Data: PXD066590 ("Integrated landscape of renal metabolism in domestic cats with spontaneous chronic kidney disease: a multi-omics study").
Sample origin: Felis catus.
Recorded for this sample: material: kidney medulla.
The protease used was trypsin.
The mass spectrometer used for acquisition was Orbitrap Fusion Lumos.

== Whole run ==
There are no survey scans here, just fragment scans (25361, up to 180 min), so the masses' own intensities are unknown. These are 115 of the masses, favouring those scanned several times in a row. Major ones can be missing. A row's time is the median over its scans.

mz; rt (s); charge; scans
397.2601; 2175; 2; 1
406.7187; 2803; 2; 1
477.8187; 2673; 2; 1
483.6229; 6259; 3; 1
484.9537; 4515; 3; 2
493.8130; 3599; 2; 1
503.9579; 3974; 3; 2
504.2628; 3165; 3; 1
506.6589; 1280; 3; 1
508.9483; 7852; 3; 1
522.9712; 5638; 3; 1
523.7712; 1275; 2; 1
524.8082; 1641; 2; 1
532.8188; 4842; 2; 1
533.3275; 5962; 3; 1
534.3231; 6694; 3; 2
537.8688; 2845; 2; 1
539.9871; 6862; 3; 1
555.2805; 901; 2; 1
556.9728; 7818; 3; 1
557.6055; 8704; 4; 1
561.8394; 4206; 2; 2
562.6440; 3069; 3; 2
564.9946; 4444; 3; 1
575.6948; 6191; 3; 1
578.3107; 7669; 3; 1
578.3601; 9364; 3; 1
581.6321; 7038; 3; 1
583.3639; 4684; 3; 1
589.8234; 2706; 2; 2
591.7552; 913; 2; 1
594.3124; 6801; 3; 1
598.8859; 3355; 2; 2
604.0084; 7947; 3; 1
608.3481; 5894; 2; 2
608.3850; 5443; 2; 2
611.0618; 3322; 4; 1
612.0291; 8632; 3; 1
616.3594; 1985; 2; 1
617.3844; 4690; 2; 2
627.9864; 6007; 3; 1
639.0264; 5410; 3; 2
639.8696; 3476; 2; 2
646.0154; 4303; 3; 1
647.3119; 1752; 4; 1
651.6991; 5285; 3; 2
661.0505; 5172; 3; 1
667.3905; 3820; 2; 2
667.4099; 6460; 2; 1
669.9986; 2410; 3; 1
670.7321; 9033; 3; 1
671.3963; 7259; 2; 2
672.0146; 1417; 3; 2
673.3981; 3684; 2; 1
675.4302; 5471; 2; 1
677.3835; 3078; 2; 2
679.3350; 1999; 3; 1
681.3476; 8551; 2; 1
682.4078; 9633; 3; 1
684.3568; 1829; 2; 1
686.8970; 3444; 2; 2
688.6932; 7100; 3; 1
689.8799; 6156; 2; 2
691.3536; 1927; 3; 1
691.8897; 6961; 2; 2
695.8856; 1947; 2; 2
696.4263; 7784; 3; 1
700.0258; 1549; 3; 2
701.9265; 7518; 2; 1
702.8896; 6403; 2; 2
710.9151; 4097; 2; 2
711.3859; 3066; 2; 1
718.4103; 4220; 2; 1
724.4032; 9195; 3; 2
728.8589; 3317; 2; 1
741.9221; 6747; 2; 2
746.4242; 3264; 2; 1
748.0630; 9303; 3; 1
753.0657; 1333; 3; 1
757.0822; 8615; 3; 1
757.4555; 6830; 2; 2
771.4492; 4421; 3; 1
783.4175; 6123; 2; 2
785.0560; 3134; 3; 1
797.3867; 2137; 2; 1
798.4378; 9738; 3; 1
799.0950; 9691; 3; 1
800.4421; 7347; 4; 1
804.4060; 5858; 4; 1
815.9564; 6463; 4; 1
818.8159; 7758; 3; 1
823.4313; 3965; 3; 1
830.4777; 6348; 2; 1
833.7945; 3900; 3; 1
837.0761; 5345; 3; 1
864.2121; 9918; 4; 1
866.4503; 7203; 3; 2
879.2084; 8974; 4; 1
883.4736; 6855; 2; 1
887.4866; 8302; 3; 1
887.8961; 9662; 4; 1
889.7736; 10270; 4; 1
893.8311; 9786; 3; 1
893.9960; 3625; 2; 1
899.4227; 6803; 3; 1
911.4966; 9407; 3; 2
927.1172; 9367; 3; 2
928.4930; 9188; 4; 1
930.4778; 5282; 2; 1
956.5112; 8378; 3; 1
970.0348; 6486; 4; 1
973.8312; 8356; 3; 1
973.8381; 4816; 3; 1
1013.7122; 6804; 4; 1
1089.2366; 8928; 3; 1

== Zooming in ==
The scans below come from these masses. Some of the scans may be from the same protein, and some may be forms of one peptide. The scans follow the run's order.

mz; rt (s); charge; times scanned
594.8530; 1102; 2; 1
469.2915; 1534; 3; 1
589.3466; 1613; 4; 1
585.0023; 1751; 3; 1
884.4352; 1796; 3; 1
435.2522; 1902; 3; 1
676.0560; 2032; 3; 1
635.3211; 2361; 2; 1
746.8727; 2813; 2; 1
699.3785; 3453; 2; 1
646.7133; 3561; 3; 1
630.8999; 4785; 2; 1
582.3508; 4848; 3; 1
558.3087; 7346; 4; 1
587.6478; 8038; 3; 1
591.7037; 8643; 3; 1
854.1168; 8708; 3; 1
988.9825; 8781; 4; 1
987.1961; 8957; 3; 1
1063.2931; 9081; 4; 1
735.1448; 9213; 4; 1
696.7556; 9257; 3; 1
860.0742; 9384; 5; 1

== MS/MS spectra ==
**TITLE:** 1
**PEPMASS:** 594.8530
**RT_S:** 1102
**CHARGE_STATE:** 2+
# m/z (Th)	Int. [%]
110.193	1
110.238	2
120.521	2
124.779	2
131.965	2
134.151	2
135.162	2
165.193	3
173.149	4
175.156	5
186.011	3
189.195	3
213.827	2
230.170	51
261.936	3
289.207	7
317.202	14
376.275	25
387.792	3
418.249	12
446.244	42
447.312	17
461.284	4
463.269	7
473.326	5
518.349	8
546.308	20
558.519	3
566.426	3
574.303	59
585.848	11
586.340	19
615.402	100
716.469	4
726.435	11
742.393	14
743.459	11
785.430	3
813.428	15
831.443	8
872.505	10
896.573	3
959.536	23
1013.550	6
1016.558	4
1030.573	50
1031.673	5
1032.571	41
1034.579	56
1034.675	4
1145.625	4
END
Best candidate: [TMT6plex]-SEQPAAK[TMT6plex]
ID confidence: 0.99
Protein: Heat shock protein beta-1 (HSPB1, M3WWP2)
Annotation: 230.17 intact tag; 289.21 a1; 317.20 b1; 376.28 y1; 418.25 a2; 446.24 b2; 447.31 y2; 518.35 y3; 546.31 a3; 574.30 b3; 585.85 parent-H2O++; 586.34 parent-NH3++; 615.40 y4; 726.44 y5-NH3; 742.39 b5; 743.46 y5; 785.43 a6; 813.43 b6; 872.51 y6

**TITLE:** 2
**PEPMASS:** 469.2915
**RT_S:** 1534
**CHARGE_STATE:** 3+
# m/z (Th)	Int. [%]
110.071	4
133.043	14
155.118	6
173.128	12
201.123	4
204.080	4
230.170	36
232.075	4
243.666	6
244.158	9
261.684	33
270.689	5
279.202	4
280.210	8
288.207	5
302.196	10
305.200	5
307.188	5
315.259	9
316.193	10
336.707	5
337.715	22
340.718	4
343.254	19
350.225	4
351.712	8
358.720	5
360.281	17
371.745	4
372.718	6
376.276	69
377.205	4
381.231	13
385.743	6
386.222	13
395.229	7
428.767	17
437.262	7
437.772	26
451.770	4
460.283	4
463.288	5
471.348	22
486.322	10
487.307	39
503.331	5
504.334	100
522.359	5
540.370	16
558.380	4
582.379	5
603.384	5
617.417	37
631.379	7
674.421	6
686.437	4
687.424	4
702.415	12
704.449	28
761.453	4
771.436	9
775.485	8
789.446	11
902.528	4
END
Best candidate: LK[TMT6plex]C[Carbamidomethyl]ASLQK[TMT6plex]
ID confidence: 0.99
Protein: Albumin (ALB, P49064)
Annotation: 133.04 imm(C(cam)); 173.13 int. SL-CO; 201.12 int. SL; 204.08 int. C[Carbamidomethyl]A-CO; 230.17 intact tag; 232.08 int. C[Carbamidomethyl]A; 244.16 y2-NH3++; 307.19 b3-H2O++; 316.19 b3++; 351.71 b4++; 376.28 y1; 386.22 b5-H2O++; 395.23 b5++; 451.77 b6++; 463.29 parent-H2O+++; 471.35 b2; 486.32 y2-H2O; 487.31 y2-NH3; 504.33 y2; 603.38 a3; 617.42 y3; 631.38 b3; 674.42 a4; 686.44 y4-H2O; 687.42 y4-NH3; 702.42 b4; 704.45 y4; 761.45 a5; 771.44 b5-H2O; 775.49 y5; 789.45 b5; 902.53 b6

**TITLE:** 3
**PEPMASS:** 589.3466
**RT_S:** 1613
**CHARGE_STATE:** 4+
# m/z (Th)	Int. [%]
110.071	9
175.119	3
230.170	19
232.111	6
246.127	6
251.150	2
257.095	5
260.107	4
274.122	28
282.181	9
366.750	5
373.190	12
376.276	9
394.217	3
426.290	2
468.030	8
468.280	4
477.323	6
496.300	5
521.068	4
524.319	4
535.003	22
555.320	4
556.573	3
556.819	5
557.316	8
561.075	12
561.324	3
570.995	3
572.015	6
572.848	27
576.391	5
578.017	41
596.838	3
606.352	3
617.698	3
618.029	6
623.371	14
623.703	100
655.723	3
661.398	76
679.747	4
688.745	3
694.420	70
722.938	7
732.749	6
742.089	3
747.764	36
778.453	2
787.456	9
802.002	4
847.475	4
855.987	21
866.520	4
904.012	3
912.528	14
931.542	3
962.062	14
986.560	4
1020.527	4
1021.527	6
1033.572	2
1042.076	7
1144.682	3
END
Best candidate: LC[Carbamidomethyl]VLHEK[TMT6plex]TPVSERVTK[TMT6plex]
ID confidence: 0.99
Protein: Albumin (ALB, P49064)
Annotation: 110.07 imm(H); 230.17 intact tag; 232.11 int. C[Carbamidomethyl]V-CO; 246.13 a2; 251.15 int. LH; 260.11 int. C[Carbamidomethyl]V; 274.12 b2; 366.75 y4++; 373.19 b3; 376.28 y1; 477.32 y2; 496.30 y13++++; 521.07 y14++++; 524.32 y7++; 535.00 y10+++; 555.32 b7++; 561.08 y15++++; 561.32 y15++++ M+1; 572.85 y8++; 576.39 y3; 578.02 y11+++; 596.84 b8-H2O++; 623.37 y9++; 623.70 y12+++; 661.40 y13+++; 694.42 y14+++; 747.76 y15+++; 802.00 y10++; 866.52 y11++; 931.54 y6-NH3; 1144.68 y8

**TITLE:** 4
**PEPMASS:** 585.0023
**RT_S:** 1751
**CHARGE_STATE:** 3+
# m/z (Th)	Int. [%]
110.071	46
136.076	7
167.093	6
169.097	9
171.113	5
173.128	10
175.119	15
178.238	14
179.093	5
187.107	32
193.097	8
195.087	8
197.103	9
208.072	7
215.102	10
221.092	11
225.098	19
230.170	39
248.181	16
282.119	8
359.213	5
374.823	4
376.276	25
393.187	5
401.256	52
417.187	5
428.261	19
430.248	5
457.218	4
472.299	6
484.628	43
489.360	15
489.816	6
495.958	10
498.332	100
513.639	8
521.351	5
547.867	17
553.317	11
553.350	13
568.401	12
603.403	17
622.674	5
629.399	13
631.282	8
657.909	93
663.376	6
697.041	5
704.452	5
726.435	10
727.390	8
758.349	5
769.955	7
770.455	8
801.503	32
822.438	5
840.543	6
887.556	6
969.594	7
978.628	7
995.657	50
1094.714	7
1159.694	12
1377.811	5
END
Best candidate: DVSHGYVPIK[TMT6plex]PGVR
ID confidence: 0.99
Protein: AB hydrolase-1 domain-containing protein (EPHX2, A0ABI7ZL20)
Annotation: 110.07 imm(H); 136.08 imm(Y); 167.09 int. HG-CO; 175.12 y1; 187.11 a2; 193.10 int. GY-CO; 195.09 int. HG; 197.10 int. SH-CO; 215.10 b2; 221.09 int. GY; 225.10 int. SH; 230.17 intact tag; 282.12 int. SHG; 428.26 y4; 457.22 int. HGYV; 484.63 y11+++; 489.82 y7-NH3++; 498.33 y7++; 513.64 y12+++; 547.87 y8++; 568.40 int. PIK[TMT6plex]; 629.40 y9++; 657.91 y10++; 663.38 b10++; 726.44 y11++; 758.35 b7; 769.96 y12++; 770.46 y12++ M+1; 978.63 y7-NH3; 995.66 y7

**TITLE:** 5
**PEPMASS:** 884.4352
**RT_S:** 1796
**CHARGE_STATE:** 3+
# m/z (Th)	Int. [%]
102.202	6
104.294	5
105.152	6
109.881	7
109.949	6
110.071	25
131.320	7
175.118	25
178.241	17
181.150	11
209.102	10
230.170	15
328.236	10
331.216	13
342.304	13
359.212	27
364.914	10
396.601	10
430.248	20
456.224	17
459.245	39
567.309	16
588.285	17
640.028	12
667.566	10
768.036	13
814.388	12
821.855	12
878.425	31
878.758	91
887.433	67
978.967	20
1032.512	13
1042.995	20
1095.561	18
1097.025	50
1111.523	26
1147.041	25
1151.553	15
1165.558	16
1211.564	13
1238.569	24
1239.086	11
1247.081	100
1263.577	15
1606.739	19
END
Best candidate: [TMT6plex]-EAHQSEIAHRFNDLGEEHFR
ID confidence: 0.99
Protein: Albumin (ALB, P49064)
Annotation: 110.07 imm(H); 175.12 y1; 209.10 int. AH; 230.17 intact tag; 331.22 a1; 359.21 b1; 430.25 b2; 456.22 b6++; 459.25 y3; 567.31 b3; 588.29 y4; 814.39 y13++; 878.43 parent-H2O+++; 878.76 parent-NH3+++; 887.43 y7; 978.97 y16++; 1032.51 b16++; 1043.00 y17++; 1095.56 b8; 1097.03 b17++; 1111.52 y18++; 1147.04 y19++; 1165.56 b18++; 1239.09 b19++; 1263.58 y10

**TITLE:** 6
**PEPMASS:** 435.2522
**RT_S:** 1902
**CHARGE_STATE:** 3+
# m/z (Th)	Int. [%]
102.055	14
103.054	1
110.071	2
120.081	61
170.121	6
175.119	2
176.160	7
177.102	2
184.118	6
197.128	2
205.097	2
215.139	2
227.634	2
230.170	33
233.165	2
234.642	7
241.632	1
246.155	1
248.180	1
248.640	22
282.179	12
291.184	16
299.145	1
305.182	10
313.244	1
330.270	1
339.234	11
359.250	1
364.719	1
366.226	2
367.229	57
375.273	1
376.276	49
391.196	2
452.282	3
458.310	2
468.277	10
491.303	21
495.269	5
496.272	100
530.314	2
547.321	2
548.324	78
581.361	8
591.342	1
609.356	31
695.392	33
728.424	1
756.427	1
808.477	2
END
Best candidate: [TMT6plex]-HELFGDK[TMT6plex]
ID confidence: 0.99
Protein: a variant or close relative of Albumin (ALB, P49064)
Annotation: 102.06 imm(E); 110.07 imm(H); 120.08 imm(F); 177.10 int. FG-CO; 184.12 b1++; 205.10 int. FG; 230.17 intact tag; 246.16 y2++; 248.64 b2++; 305.18 b3++; 339.23 a1; 359.25 y1-NH3; 367.23 b1; 376.28 y1; 468.28 a2; 491.30 y2; 496.27 b2; 530.31 y3-H2O; 548.32 y3; 581.36 a3; 591.34 b3-H2O; 609.36 b3; 695.39 y4; 728.42 a4; 756.43 b4; 808.48 y5

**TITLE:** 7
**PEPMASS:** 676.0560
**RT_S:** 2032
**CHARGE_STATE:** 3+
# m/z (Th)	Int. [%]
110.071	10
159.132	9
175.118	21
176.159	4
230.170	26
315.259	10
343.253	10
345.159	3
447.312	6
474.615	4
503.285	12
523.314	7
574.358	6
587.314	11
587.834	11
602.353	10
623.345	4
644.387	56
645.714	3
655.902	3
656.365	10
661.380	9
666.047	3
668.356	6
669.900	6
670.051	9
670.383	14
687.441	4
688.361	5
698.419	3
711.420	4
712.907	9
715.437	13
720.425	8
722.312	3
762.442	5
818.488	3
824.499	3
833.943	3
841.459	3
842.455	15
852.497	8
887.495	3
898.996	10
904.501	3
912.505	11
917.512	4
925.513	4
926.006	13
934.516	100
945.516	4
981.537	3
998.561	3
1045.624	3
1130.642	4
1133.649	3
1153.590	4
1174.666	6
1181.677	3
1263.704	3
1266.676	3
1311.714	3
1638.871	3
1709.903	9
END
Best candidate: [TMT6plex]-LC[Carbamidomethyl]VLHEK[TMT6plex]TPVSER
ID confidence: 0.99
Protein: Albumin (ALB, P49064)
Annotation: 110.07 imm(H); 175.12 y1; 230.17 intact tag; 315.26 a1; 343.25 b1; 503.29 b2; 523.31 y7++; 574.36 a3; 587.31 y5; 587.83 y8++; 602.35 b3; 656.37 y9++; 669.90 b7++; 670.05 parent-H2O+++; 670.38 parent-NH3+++; 687.44 a4; 688.36 y6; 711.42 b8-H2O++; 712.91 y10++; 715.44 b4; 720.43 b8++; 762.44 y11++; 818.49 b10++; 824.50 a5; 833.94 y12-NH3++; 842.46 y12++; 852.50 b5; 917.51 b12-H2O++; 981.54 b6; 1045.62 y7; 1174.67 y8; 1311.71 y9

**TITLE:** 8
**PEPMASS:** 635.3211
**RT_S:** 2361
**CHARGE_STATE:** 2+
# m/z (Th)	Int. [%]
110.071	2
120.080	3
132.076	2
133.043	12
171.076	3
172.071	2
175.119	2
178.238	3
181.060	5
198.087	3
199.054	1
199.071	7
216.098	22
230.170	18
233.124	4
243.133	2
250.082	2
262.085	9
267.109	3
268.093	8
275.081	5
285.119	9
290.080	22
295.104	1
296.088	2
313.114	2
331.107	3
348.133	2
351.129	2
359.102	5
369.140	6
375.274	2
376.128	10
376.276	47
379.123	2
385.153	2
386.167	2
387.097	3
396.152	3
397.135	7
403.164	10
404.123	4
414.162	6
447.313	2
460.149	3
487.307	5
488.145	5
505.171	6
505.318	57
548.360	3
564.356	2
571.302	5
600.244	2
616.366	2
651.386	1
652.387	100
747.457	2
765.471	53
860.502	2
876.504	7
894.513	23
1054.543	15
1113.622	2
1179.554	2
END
Best candidate: TNC[Carbamidomethyl]ELFEK[TMT6plex]
ID confidence: 0.99
Protein: Albumin (ALB, P49064)
Annotation: 120.08 imm(F); 133.04 imm(C(cam)); 198.09 b2-H2O; 199.07 b2-NH3; 216.10 b2; 230.17 intact tag; 243.13 int. EL; 262.09 int. C[Carbamidomethyl]E-CO; 275.08 int. NC[Carbamidomethyl]; 290.08 int. C[Carbamidomethyl]E; 348.13 a3; 359.10 b3-NH3; 376.13 b3; 376.28 y1; 385.15 int. C[Carbamidomethyl]EL-H2O; 403.16 int. C[Carbamidomethyl]EL; 404.12 int. NC[Carbamidomethyl]E; 487.31 y2-H2O; 488.15 b4-NH3; 505.17 b4; 505.32 y2; 600.24 b5-H2O; 652.39 y3; 747.46 y4-H2O; 765.47 y4; 876.50 y5-H2O; 894.51 y5; 1054.54 y6

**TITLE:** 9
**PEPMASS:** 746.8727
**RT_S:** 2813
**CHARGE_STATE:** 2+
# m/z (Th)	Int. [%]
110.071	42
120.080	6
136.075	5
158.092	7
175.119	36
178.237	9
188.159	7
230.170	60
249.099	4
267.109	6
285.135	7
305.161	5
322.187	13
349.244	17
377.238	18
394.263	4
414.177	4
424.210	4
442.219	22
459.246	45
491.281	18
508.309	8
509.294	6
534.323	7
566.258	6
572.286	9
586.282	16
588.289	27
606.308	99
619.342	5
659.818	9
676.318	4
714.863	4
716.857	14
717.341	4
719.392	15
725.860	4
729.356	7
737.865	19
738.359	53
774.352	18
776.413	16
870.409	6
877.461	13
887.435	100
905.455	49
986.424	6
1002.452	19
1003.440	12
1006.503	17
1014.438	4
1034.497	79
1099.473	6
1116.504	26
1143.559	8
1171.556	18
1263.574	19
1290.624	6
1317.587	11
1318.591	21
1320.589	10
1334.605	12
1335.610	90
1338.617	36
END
Relative to scan 5, this peptide measures about 1158.55 Da lighter. Shared peaks include that scan's y1, y3, y4 and y7. Shifted by that mass, divided by the ion's charge: that scan's b18++ to 586.28 (b8++ here), b19++ to 659.82 (b9++ here).
Best candidate: [TMT6plex]-FNDLGEEHFR
ID confidence: 0.99
Protein: Albumin (ALB, P49064)
Annotation: 110.07 imm(H); 120.08 imm(F); 158.09 y1-NH3; 175.12 y1; 230.17 intact tag; 249.10 int. EH-H2O; 267.11 int. EH; 285.14 int. HF; 305.16 y2-NH3; 322.19 y2; 349.24 a1; 377.24 b1; 414.18 int. EHF; 442.22 y3-NH3; 459.25 y3; 491.28 b2; 586.28 b8++; 588.29 y4; 606.31 b3; 659.82 b9++; 719.39 b4; 737.87 parent-H2O++; 738.36 parent-NH3++; 774.35 y6; 776.41 b5; 870.41 y7-NH3; 877.46 a6; 887.44 y7; 905.46 b6; 1006.50 a7; 1034.50 b7; 1099.47 y9-NH3; 1116.50 y9; 1143.56 a8; 1171.56 b8

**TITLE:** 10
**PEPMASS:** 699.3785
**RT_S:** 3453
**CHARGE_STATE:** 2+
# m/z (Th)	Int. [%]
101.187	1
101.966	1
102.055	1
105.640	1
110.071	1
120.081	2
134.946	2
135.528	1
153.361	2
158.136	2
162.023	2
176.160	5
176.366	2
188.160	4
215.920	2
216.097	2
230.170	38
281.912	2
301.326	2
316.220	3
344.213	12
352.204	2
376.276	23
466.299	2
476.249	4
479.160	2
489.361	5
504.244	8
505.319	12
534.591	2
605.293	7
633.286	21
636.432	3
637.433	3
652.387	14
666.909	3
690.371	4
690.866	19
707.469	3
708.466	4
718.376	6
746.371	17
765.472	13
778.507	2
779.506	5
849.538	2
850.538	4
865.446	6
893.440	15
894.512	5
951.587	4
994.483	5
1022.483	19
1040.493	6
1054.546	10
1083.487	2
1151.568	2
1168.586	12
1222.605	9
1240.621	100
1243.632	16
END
Relative to scan 8, the neutral mass is about 128.11 Da heavier. Shared peaks include scan 8's y1, y2, y3, y4, y5 and y6. Shifted by that mass: scan 8's b2 to 344.21 (b1 here), b3 to 504.24 (b2 here), b4 to 633.29 (b3 here).
Best candidate: [TMT6plex]-NC[Carbamidomethyl]ELFEK[TMT6plex]
ID confidence: 0.99
Protein: Albumin (ALB, P49064)
Annotation: 102.06 imm(E); 120.08 imm(F); 230.17 intact tag; 316.22 a1; 344.21 b1; 376.28 y1; 476.25 a2; 504.24 b2; 505.32 y2; 605.29 a3; 633.29 b3; 652.39 y3; 690.37 parent-H2O++; 690.87 parent-NH3++; 718.38 a4; 746.37 b4; 765.47 y4; 865.45 a5; 893.44 b5; 894.51 y5; 994.48 a6; 1022.48 b6; 1054.55 y6

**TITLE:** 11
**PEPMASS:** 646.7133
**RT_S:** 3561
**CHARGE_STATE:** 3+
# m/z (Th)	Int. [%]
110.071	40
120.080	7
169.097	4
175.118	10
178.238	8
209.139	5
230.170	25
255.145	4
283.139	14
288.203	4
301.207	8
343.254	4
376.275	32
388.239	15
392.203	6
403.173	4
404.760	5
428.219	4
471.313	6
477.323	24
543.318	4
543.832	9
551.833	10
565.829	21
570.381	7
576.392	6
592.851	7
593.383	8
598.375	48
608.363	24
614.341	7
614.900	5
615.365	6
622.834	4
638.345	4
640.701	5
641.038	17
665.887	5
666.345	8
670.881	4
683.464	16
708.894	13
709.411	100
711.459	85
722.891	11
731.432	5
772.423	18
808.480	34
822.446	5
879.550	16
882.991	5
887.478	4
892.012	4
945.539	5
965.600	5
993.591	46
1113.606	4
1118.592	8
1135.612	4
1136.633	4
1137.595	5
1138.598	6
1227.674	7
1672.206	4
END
Best candidate: [TMT6plex]-ASPLLPANHVTMTK[TMT6plex]
ID confidence: 0.99
Protein: isoleucine--tRNA ligase (IARS2, A0ABI7W322)
Annotation: 110.07 imm(H); 169.10 int. PA; 230.17 intact tag; 283.14 int. PAN; 301.21 b1; 376.28 y1; 388.24 b2; 477.32 y2; 565.83 b9++; 570.38 a4; 598.38 b4; 608.36 y3; 614.34 y9++; 615.37 b10++; 641.04 parent-NH3+++; 665.89 b11++; 670.88 y10++; 683.46 a5; 709.41 y4; 711.46 b5; 722.89 b12-NH3++; 808.48 y5; 879.55 b7; 945.54 y6; 965.60 a8; 993.59 b8; 1227.67 y9

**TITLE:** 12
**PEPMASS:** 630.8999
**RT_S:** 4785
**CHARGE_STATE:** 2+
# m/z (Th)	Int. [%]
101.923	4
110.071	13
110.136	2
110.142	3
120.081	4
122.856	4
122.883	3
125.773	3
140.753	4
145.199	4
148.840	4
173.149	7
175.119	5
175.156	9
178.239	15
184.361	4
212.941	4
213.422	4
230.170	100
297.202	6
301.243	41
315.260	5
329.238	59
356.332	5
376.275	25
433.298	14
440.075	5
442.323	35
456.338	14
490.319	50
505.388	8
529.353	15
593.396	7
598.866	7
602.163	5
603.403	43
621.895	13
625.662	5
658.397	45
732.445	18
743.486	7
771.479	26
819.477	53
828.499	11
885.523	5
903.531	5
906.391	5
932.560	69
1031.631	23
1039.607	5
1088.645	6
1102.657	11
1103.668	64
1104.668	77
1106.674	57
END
Best candidate: [TMT6plex]-VLSELGGK[TMT6plex]
ID confidence: 0.99
Protein: isoleucine--tRNA ligase (IARS2, A0ABI7W322)
Annotation: 230.17 intact tag; 301.24 a1; 329.24 b1; 376.28 y1; 433.30 y2; 442.32 b2; 490.32 y3; 529.35 b3; 603.40 y4; 621.90 parent-H2O++; 658.40 b4; 732.45 y5; 743.49 a5; 771.48 b5; 819.48 y6; 828.50 b6; 885.52 b7; 932.56 y7

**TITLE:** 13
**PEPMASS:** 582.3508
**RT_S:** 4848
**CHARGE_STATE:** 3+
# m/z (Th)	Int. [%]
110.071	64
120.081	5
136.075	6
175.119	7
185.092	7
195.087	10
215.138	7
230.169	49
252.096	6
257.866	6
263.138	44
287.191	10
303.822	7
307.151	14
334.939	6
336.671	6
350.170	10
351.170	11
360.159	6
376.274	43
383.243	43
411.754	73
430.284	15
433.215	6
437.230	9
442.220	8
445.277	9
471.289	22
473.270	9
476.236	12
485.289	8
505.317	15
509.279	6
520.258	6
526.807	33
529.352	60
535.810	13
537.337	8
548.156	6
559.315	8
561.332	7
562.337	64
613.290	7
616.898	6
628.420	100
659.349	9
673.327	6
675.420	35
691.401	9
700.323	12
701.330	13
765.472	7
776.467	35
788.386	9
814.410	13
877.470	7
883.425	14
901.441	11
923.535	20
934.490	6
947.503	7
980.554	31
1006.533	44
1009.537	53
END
Best candidate: [TMT6plex]-TVVVHGFTLGEK[TMT6plex]
ID confidence: 0.99
Protein: isoleucine--tRNA ligase (IARS2, A0ABI7W322)
Annotation: 110.07 imm(H); 120.08 imm(F); 195.09 int. HG; 215.14 int. TL; 230.17 intact tag; 376.27 y1; 383.24 b5++; 411.75 b6++; 430.28 b2; 485.29 b7++; 505.32 y2; 526.81 b8-H2O++; 529.35 b3; 535.81 b8++; 559.32 y8++; 562.34 y3; 628.42 b4; 675.42 y4; 765.47 b5; 776.47 y5; 923.54 y6; 980.55 y7

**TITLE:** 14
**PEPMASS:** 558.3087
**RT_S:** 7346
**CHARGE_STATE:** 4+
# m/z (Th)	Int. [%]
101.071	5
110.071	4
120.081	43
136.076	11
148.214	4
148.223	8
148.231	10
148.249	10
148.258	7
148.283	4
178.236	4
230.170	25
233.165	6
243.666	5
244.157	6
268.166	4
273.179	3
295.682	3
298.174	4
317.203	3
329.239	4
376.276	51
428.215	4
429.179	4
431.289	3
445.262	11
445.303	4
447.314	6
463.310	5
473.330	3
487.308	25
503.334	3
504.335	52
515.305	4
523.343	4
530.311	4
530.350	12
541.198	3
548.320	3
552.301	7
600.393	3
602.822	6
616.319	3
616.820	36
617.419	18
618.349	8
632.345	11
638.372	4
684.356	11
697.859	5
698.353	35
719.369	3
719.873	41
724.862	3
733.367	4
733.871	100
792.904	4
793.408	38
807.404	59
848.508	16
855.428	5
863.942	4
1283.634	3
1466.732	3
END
Best candidate: [TMT6plex]-SVTDSIRDEYAFLQK[TMT6plex]
ID confidence: 0.99
Protein: Dynamin-1-like protein (A0ABI7Y544)
Annotation: 101.07 imm(Q); 120.08 imm(F); 136.08 imm(Y); 230.17 intact tag; 244.16 y2-NH3++; 317.20 b1; 376.28 y1; 487.31 y2-NH3; 504.34 y2; 552.30 b8++; 600.39 y3-NH3; 616.82 b9++; 617.42 y3; 632.35 b4; 698.35 b10++; 724.86 b11-H2O++; 733.87 b11++; 807.40 b12++; 855.43 b13-NH3++; 863.94 b13++; 1466.73 b11

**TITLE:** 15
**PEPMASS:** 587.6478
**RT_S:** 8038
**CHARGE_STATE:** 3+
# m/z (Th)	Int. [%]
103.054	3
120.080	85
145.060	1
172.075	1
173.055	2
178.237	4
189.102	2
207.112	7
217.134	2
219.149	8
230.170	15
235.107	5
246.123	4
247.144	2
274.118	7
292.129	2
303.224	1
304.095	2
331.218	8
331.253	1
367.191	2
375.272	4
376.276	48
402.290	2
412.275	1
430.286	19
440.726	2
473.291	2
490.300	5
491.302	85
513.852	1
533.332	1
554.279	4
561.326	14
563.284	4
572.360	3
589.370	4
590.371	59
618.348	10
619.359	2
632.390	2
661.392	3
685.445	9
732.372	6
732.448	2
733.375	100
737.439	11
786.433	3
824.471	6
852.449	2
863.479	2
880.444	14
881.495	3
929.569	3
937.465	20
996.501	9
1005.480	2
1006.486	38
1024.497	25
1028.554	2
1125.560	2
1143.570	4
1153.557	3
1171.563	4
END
Best candidate: [TMT6plex]-TVMGDFGSFVDK[TMT6plex]
ID confidence: 0.99
Protein: Albumin (ALB, P49064)
Annotation: 120.08 imm(F); 145.06 int. GS; 173.06 int. GD; 207.11 int. SF-CO; 219.15 int. FV-CO; 230.17 intact tag; 235.11 int. SF; 247.14 int. FV; 274.12 int. FGS-H2O; 292.13 int. FGS; 303.22 a1; 304.10 int. MGD; 331.22 b1; 376.28 y1; 402.29 a2; 412.28 b2-H2O; 430.29 b2; 473.29 y2-H2O; 491.30 y2; 533.33 a3; 561.33 b3; 572.36 y3-H2O; 590.37 y3; 618.35 b4; 733.38 b5; 737.44 y4; 824.47 y5; 852.45 a6; 863.48 y6-H2O; 880.44 b6; 881.50 y6; 937.47 b7; 996.50 a8; 1006.49 b8-H2O; 1024.50 b8; 1028.55 y7; 1143.57 a9; 1153.56 b9-H2O; 1171.56 b9

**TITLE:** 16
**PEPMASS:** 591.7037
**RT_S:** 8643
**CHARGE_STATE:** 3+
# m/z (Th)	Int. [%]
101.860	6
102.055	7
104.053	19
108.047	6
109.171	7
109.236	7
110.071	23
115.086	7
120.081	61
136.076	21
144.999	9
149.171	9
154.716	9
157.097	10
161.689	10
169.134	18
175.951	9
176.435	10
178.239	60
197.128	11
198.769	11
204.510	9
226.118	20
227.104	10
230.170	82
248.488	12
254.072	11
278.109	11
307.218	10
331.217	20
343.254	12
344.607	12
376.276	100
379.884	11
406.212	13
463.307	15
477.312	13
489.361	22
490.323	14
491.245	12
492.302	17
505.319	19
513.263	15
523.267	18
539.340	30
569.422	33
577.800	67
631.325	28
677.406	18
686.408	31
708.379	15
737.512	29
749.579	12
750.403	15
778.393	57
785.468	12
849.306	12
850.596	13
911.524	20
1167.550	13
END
Best candidate: [TMT6plex]-ILIPALM[Oxidation]VTAEK[TMT6plex]
ID confidence: 0.99
Protein: AB hydrolase-1 domain-containing protein (EPHX2, A0ABI7ZL20)
Annotation: 102.06 imm(E); 104.05 imm(M); 230.17 intact tag; 343.25 b1; 376.28 y1; 505.32 y2; 569.42 b3; 677.41 y4; 737.51 b5; 850.60 b6

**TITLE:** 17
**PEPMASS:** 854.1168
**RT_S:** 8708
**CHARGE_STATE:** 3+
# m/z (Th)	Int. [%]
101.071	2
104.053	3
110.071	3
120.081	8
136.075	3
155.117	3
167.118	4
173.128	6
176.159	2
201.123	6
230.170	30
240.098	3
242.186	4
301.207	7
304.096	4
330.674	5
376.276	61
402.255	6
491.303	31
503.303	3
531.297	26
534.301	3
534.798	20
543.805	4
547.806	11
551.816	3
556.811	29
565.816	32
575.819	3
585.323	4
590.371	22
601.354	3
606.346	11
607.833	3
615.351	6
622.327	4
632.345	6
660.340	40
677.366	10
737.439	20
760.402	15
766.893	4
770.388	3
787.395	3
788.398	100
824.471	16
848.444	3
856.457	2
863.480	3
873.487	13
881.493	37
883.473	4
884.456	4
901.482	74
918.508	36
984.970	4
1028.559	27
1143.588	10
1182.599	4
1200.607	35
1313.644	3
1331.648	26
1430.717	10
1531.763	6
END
Compared with scan 15, this peptide measures about 799.41 Da heavier. Shared peaks include that scan's y1, y2, y3, y4, y5, y6 and y7.
Best candidate: ATEEQLK[TMT6plex]TVMGDFGSFVDK[TMT6plex]
ID confidence: 0.99
Protein: Albumin (ALB, P49064)
Annotation: 101.07 imm(Q); 104.05 imm(M); 120.08 imm(F); 173.13 int. TV-CO; 201.12 int. TV; 230.17 intact tag; 304.10 int. MGD; 376.28 y1; 491.30 y2; 556.81 b8-H2O++; 565.82 b8++; 590.37 y3; 606.35 b9-H2O++; 615.35 b9++; 737.44 y4; 766.89 b12++; 824.47 y5; 848.44 parent-NH3+++; 863.48 y6-H2O; 881.49 y6; 1028.56 y7; 1143.59 y8; 1182.60 y9-H2O; 1200.61 y9; 1313.64 y10-H2O; 1331.65 y10; 1430.72 y11; 1531.76 y12

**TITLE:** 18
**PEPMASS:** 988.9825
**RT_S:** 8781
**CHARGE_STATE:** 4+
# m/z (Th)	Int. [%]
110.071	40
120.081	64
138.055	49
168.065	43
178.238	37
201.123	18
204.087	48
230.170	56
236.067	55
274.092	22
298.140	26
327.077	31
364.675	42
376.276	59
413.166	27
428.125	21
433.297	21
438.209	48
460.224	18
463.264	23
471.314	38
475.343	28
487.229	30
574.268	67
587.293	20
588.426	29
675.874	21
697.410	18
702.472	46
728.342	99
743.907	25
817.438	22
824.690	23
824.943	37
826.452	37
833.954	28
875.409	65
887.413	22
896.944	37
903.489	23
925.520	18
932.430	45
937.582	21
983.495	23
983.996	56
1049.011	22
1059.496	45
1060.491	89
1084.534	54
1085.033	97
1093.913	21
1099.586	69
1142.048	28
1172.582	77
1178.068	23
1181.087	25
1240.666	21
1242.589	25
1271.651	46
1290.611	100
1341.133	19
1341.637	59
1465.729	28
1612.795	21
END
Best candidate: [TMT6plex]-DDNPGFGQLVTPEADAMC[Carbamidomethyl]TAFHENEQRFLGK[TMT6plex]
ID confidence: 0.99
Protein: Albumin (ALB, P49064)
Annotation: 110.07 imm(H); 120.08 imm(F); 230.17 intact tag; 298.14 int. PEA; 376.28 y1; 413.17 int. PEAD; 433.30 y2; 460.22 b2; 487.23 int. PGFGQ; 574.27 b3; 728.34 b5; 743.91 y10++; 817.44 y11++; 875.41 b6; 932.43 b7; 983.50 y14++; 1049.01 y15++; 1060.49 b8; 1084.53 y16++; 1085.03 y16++ M+1; 1142.05 y17++; 1290.61 y20++; 1341.13 y21++; 1341.64 y21++ M+1

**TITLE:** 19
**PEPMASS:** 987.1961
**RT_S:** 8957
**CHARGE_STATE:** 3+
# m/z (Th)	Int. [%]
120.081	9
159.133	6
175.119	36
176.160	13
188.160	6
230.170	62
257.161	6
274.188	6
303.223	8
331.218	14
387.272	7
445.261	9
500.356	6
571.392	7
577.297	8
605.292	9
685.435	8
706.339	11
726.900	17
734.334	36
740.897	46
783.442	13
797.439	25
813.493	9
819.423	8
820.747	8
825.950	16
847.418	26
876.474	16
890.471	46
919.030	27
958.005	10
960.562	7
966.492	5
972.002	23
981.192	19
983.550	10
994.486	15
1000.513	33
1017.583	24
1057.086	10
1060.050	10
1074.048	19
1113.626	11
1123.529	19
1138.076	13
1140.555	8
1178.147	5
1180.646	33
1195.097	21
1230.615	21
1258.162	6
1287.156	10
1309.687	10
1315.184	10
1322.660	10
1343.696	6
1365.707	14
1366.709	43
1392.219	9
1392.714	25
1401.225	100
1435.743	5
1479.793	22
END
Best candidate: [TMT6plex]-TNC[Carbamidomethyl]ELFEK[TMT6plex]LGEYGFQNALLVR
ID confidence: 0.99
Protein: Albumin (ALB, P49064)
Annotation: 120.08 imm(F); 175.12 y1; 230.17 intact tag; 257.16 y2-NH3; 274.19 y2; 303.22 a1; 331.22 b1; 387.27 y3; 445.26 b2; 500.36 y4; 571.39 y5; 577.30 a3; 605.29 b3; 685.44 y6; 706.34 a4; 734.33 b4; 740.90 b8++; 797.44 b9++; 813.49 y7; 819.42 a5; 825.95 b10++; 847.42 b5; 890.47 b11++; 919.03 y14++; 960.56 y8; 966.49 a6; 972.00 b12++; 981.19 parent-H2O+++; 983.55 y15++; 994.49 b6; 1000.51 b13++; 1017.58 y9; 1057.09 y16++; 1074.05 b14++; 1113.63 y17++; 1123.53 b7; 1138.08 b15++; 1178.15 y18++; 1180.65 y10; 1195.10 b16++; 1230.62 b17++; 1258.16 y19++; 1287.16 b18++; 1309.69 y11; 1315.18 y20++; 1343.70 b19++; 1366.71 y12; 1479.79 y13

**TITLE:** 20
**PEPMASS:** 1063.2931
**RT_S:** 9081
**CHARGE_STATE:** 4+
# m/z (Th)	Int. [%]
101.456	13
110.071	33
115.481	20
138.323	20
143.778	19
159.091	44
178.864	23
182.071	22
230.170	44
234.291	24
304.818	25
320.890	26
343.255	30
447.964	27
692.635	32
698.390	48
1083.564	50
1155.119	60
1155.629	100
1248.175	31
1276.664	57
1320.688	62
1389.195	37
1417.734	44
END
Best candidate: no confident match

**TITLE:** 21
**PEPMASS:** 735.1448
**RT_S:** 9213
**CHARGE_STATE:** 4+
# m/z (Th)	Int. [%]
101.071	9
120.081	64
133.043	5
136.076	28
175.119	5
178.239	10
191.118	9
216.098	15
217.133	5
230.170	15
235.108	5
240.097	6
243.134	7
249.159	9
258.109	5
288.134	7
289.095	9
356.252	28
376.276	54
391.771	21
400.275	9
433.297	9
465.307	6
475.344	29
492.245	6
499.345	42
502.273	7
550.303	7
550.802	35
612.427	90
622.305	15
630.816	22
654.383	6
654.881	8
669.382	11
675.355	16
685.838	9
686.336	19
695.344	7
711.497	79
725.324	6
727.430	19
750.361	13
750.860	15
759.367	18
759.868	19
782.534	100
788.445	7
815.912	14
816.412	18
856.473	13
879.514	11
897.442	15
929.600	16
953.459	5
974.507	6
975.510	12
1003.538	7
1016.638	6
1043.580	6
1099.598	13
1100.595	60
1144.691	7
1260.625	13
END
Best candidate: [TMT6plex]-GLVLVAFSQYLQQ[Deamidated]C[Carbamidomethyl]PFEDHVK[TMT6plex]
ID confidence: 0.80
Close rivals: [TMT6plex]-GLVLVAFSQYLQ[Deamidated]QC[Carbamidomethyl]PFEDHVK[TMT6plex] (0.20)
Same sequence; the site is what is uncertain.
Protein: Albumin (ALB, P49064)
Annotation for the leading candidate: 101.07 imm(Q); 120.08 imm(F); 133.04 imm(C(cam)); 136.08 imm(Y); 216.10 int. SQ; 230.17 intact tag; 235.11 int. FS; 258.11 int. QQ[Deamidated]; 376.28 y1; 400.28 b2; 475.34 y2; 492.25 int. SQYL; 499.35 b3; 502.27 y6++; 550.80 y7++; 612.43 b4; 622.31 y8-NH3++; 630.82 y8++; 686.34 y9-H2O++; 695.34 y9++; 711.50 b5; 725.32 int. PFEDHV; 727.43 y4; 750.36 y10-H2O++; 750.86 y10-NH3++; 759.37 y10++; 759.87 y10++ M+1; 782.53 b6; 815.91 y11++; 816.41 y11++ M+1; 856.47 y5; 897.44 y12++; 929.60 b7; 1003.54 y6; 1016.64 b8; 1100.60 y7; 1144.69 b9; 1260.63 y8

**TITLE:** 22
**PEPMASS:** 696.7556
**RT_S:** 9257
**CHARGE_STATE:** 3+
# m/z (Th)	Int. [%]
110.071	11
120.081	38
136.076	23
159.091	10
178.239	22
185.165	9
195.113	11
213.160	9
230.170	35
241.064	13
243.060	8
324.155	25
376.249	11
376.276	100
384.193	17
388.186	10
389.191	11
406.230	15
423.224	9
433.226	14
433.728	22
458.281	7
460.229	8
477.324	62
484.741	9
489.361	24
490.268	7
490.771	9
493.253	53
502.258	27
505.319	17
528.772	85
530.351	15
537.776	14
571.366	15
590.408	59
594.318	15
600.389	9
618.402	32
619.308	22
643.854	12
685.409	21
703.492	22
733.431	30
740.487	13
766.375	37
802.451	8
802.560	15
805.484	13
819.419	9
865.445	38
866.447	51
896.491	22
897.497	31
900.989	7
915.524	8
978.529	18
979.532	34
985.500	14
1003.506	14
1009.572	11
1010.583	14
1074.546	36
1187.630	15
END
Best candidate: [TMT6plex]-EVLNC[Carbamidomethyl]GTALVVLLTK[TMT6plex]
ID confidence: 0.99
Protein: Interferon induced protein 44 like (A0ABI7XJK3)
Annotation: 230.17 intact tag; 376.28 y1; 458.28 b2; 477.32 y2; 571.37 b3; 590.41 y3; 685.41 b4; 703.49 y4; 802.56 y5; 985.50 b7-H2O; 1003.51 b7; 1074.55 b8; 1187.63 b9

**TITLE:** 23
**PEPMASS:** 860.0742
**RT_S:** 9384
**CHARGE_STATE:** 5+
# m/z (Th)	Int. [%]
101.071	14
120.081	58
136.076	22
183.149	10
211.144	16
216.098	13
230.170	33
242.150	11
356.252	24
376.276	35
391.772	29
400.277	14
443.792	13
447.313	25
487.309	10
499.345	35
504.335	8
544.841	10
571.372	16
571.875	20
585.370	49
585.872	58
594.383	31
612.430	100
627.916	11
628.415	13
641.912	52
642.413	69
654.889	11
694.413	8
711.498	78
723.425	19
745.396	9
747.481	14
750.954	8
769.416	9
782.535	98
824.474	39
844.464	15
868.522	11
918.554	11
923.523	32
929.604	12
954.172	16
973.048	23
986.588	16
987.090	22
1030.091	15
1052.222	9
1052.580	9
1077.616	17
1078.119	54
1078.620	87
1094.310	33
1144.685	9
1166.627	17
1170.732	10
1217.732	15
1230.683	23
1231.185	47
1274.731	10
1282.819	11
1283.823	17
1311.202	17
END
Best candidate: [TMT6plex]-GLVLVAFSQYLQQC[Carbamidomethyl]PFEDHVK[TMT6plex]LVNEVTEFAK[TMT6plex]
ID confidence: 0.99
Protein: Albumin (ALB, P49064)
Annotation: 101.07 imm(Q); 120.08 imm(F); 136.08 imm(Y); 216.10 int. SQ; 230.17 intact tag; 242.15 int. LQ; 376.28 y1; 400.28 b2; 447.31 y2; 499.35 b3; 594.38 y3; 612.43 b4; 711.50 b5; 723.43 y4; 782.54 b6; 824.47 y5; 868.52 y11++; 929.60 b7; 986.59 y13++; 987.09 y13++ M+1; 1052.58 y7; 1144.69 b9; 1166.63 y8; 1230.68 y17++; 1231.19 y17++ M+1

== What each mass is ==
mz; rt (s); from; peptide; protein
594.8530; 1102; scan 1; [TMT6plex]-SEQPAAK[TMT6plex]; HSPB1
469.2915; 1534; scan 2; LK[TMT6plex]C[Carbamidomethyl]ASLQK[TMT6plex]; ALB
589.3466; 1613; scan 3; LC[Carbamidomethyl]VLHEK[TMT6plex]TPVSERVTK[TMT6plex]; ALB
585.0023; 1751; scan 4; DVSHGYVPIK[TMT6plex]PGVR; EPHX2
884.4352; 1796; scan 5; [TMT6plex]-EAHQSEIAHRFNDLGEEHFR; ALB
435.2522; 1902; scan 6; [TMT6plex]-HELFGDK[TMT6plex]; a variant or close relative of ALB
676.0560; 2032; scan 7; [TMT6plex]-LC[Carbamidomethyl]VLHEK[TMT6plex]TPVSER; ALB
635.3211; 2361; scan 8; TNC[Carbamidomethyl]ELFEK[TMT6plex]; ALB
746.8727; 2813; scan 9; [TMT6plex]-FNDLGEEHFR; ALB
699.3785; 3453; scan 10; [TMT6plex]-NC[Carbamidomethyl]ELFEK[TMT6plex]; ALB
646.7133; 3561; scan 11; [TMT6plex]-ASPLLPANHVTMTK[TMT6plex]; IARS2
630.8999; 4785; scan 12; [TMT6plex]-VLSELGGK[TMT6plex]; IARS2
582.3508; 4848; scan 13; [TMT6plex]-TVVVHGFTLGEK[TMT6plex]; IARS2
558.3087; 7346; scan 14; [TMT6plex]-SVTDSIRDEYAFLQK[TMT6plex]; Dynamin-1-like protein (A0ABI7Y544)
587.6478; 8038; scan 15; [TMT6plex]-TVMGDFGSFVDK[TMT6plex]; ALB
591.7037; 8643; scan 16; [TMT6plex]-ILIPALM[Oxidation]VTAEK[TMT6plex]; EPHX2
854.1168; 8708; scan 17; ATEEQLK[TMT6plex]TVMGDFGSFVDK[TMT6plex]; ALB
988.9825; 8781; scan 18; [TMT6plex]-DDNPGFGQLVTPEADAMC[Carbamidomethyl]TAFHENEQRFLGK[TMT6plex]; ALB
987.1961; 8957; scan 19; [TMT6plex]-TNC[Carbamidomethyl]ELFEK[TMT6plex]LGEYGFQNALLVR; ALB
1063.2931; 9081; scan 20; not assigned; -
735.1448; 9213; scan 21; [TMT6plex]-GLVLVAFSQYLQQ[Deamidated]C[Carbamidomethyl]PFEDHVK[TMT6plex] (site uncertain); ALB
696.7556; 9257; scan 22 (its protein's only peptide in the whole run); [TMT6plex]-EVLNC[Carbamidomethyl]GTALVVLLTK[TMT6plex]; Interferon induced protein 44 like (A0ABI7XJK3) (rests on one peptide)
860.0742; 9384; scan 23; [TMT6plex]-GLVLVAFSQYLQQC[Carbamidomethyl]PFEDHVK[TMT6plex]LVNEVTEFAK[TMT6plex]; ALB

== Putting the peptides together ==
- Scans 2, 3, 5, 6, 7, 8, 9, 10, 15, 17, 18, 19, 21 and 23: 14 peptides of Albumin (ALB, P49064) or of its close relatives.
- Scans 4 and 16: 2 peptides of AB hydrolase-1 domain-containing protein (EPHX2, A0ABI7ZL20). These scans cover residues 235-248 and 483-494 of its 554 residues.
- Scans 11, 12 and 13: 3 peptides of isoleucine--tRNA ligase (IARS2, A0ABI7W322). These scans cover residues 164-171, 400-413 and 677-688 of its 1040 residues.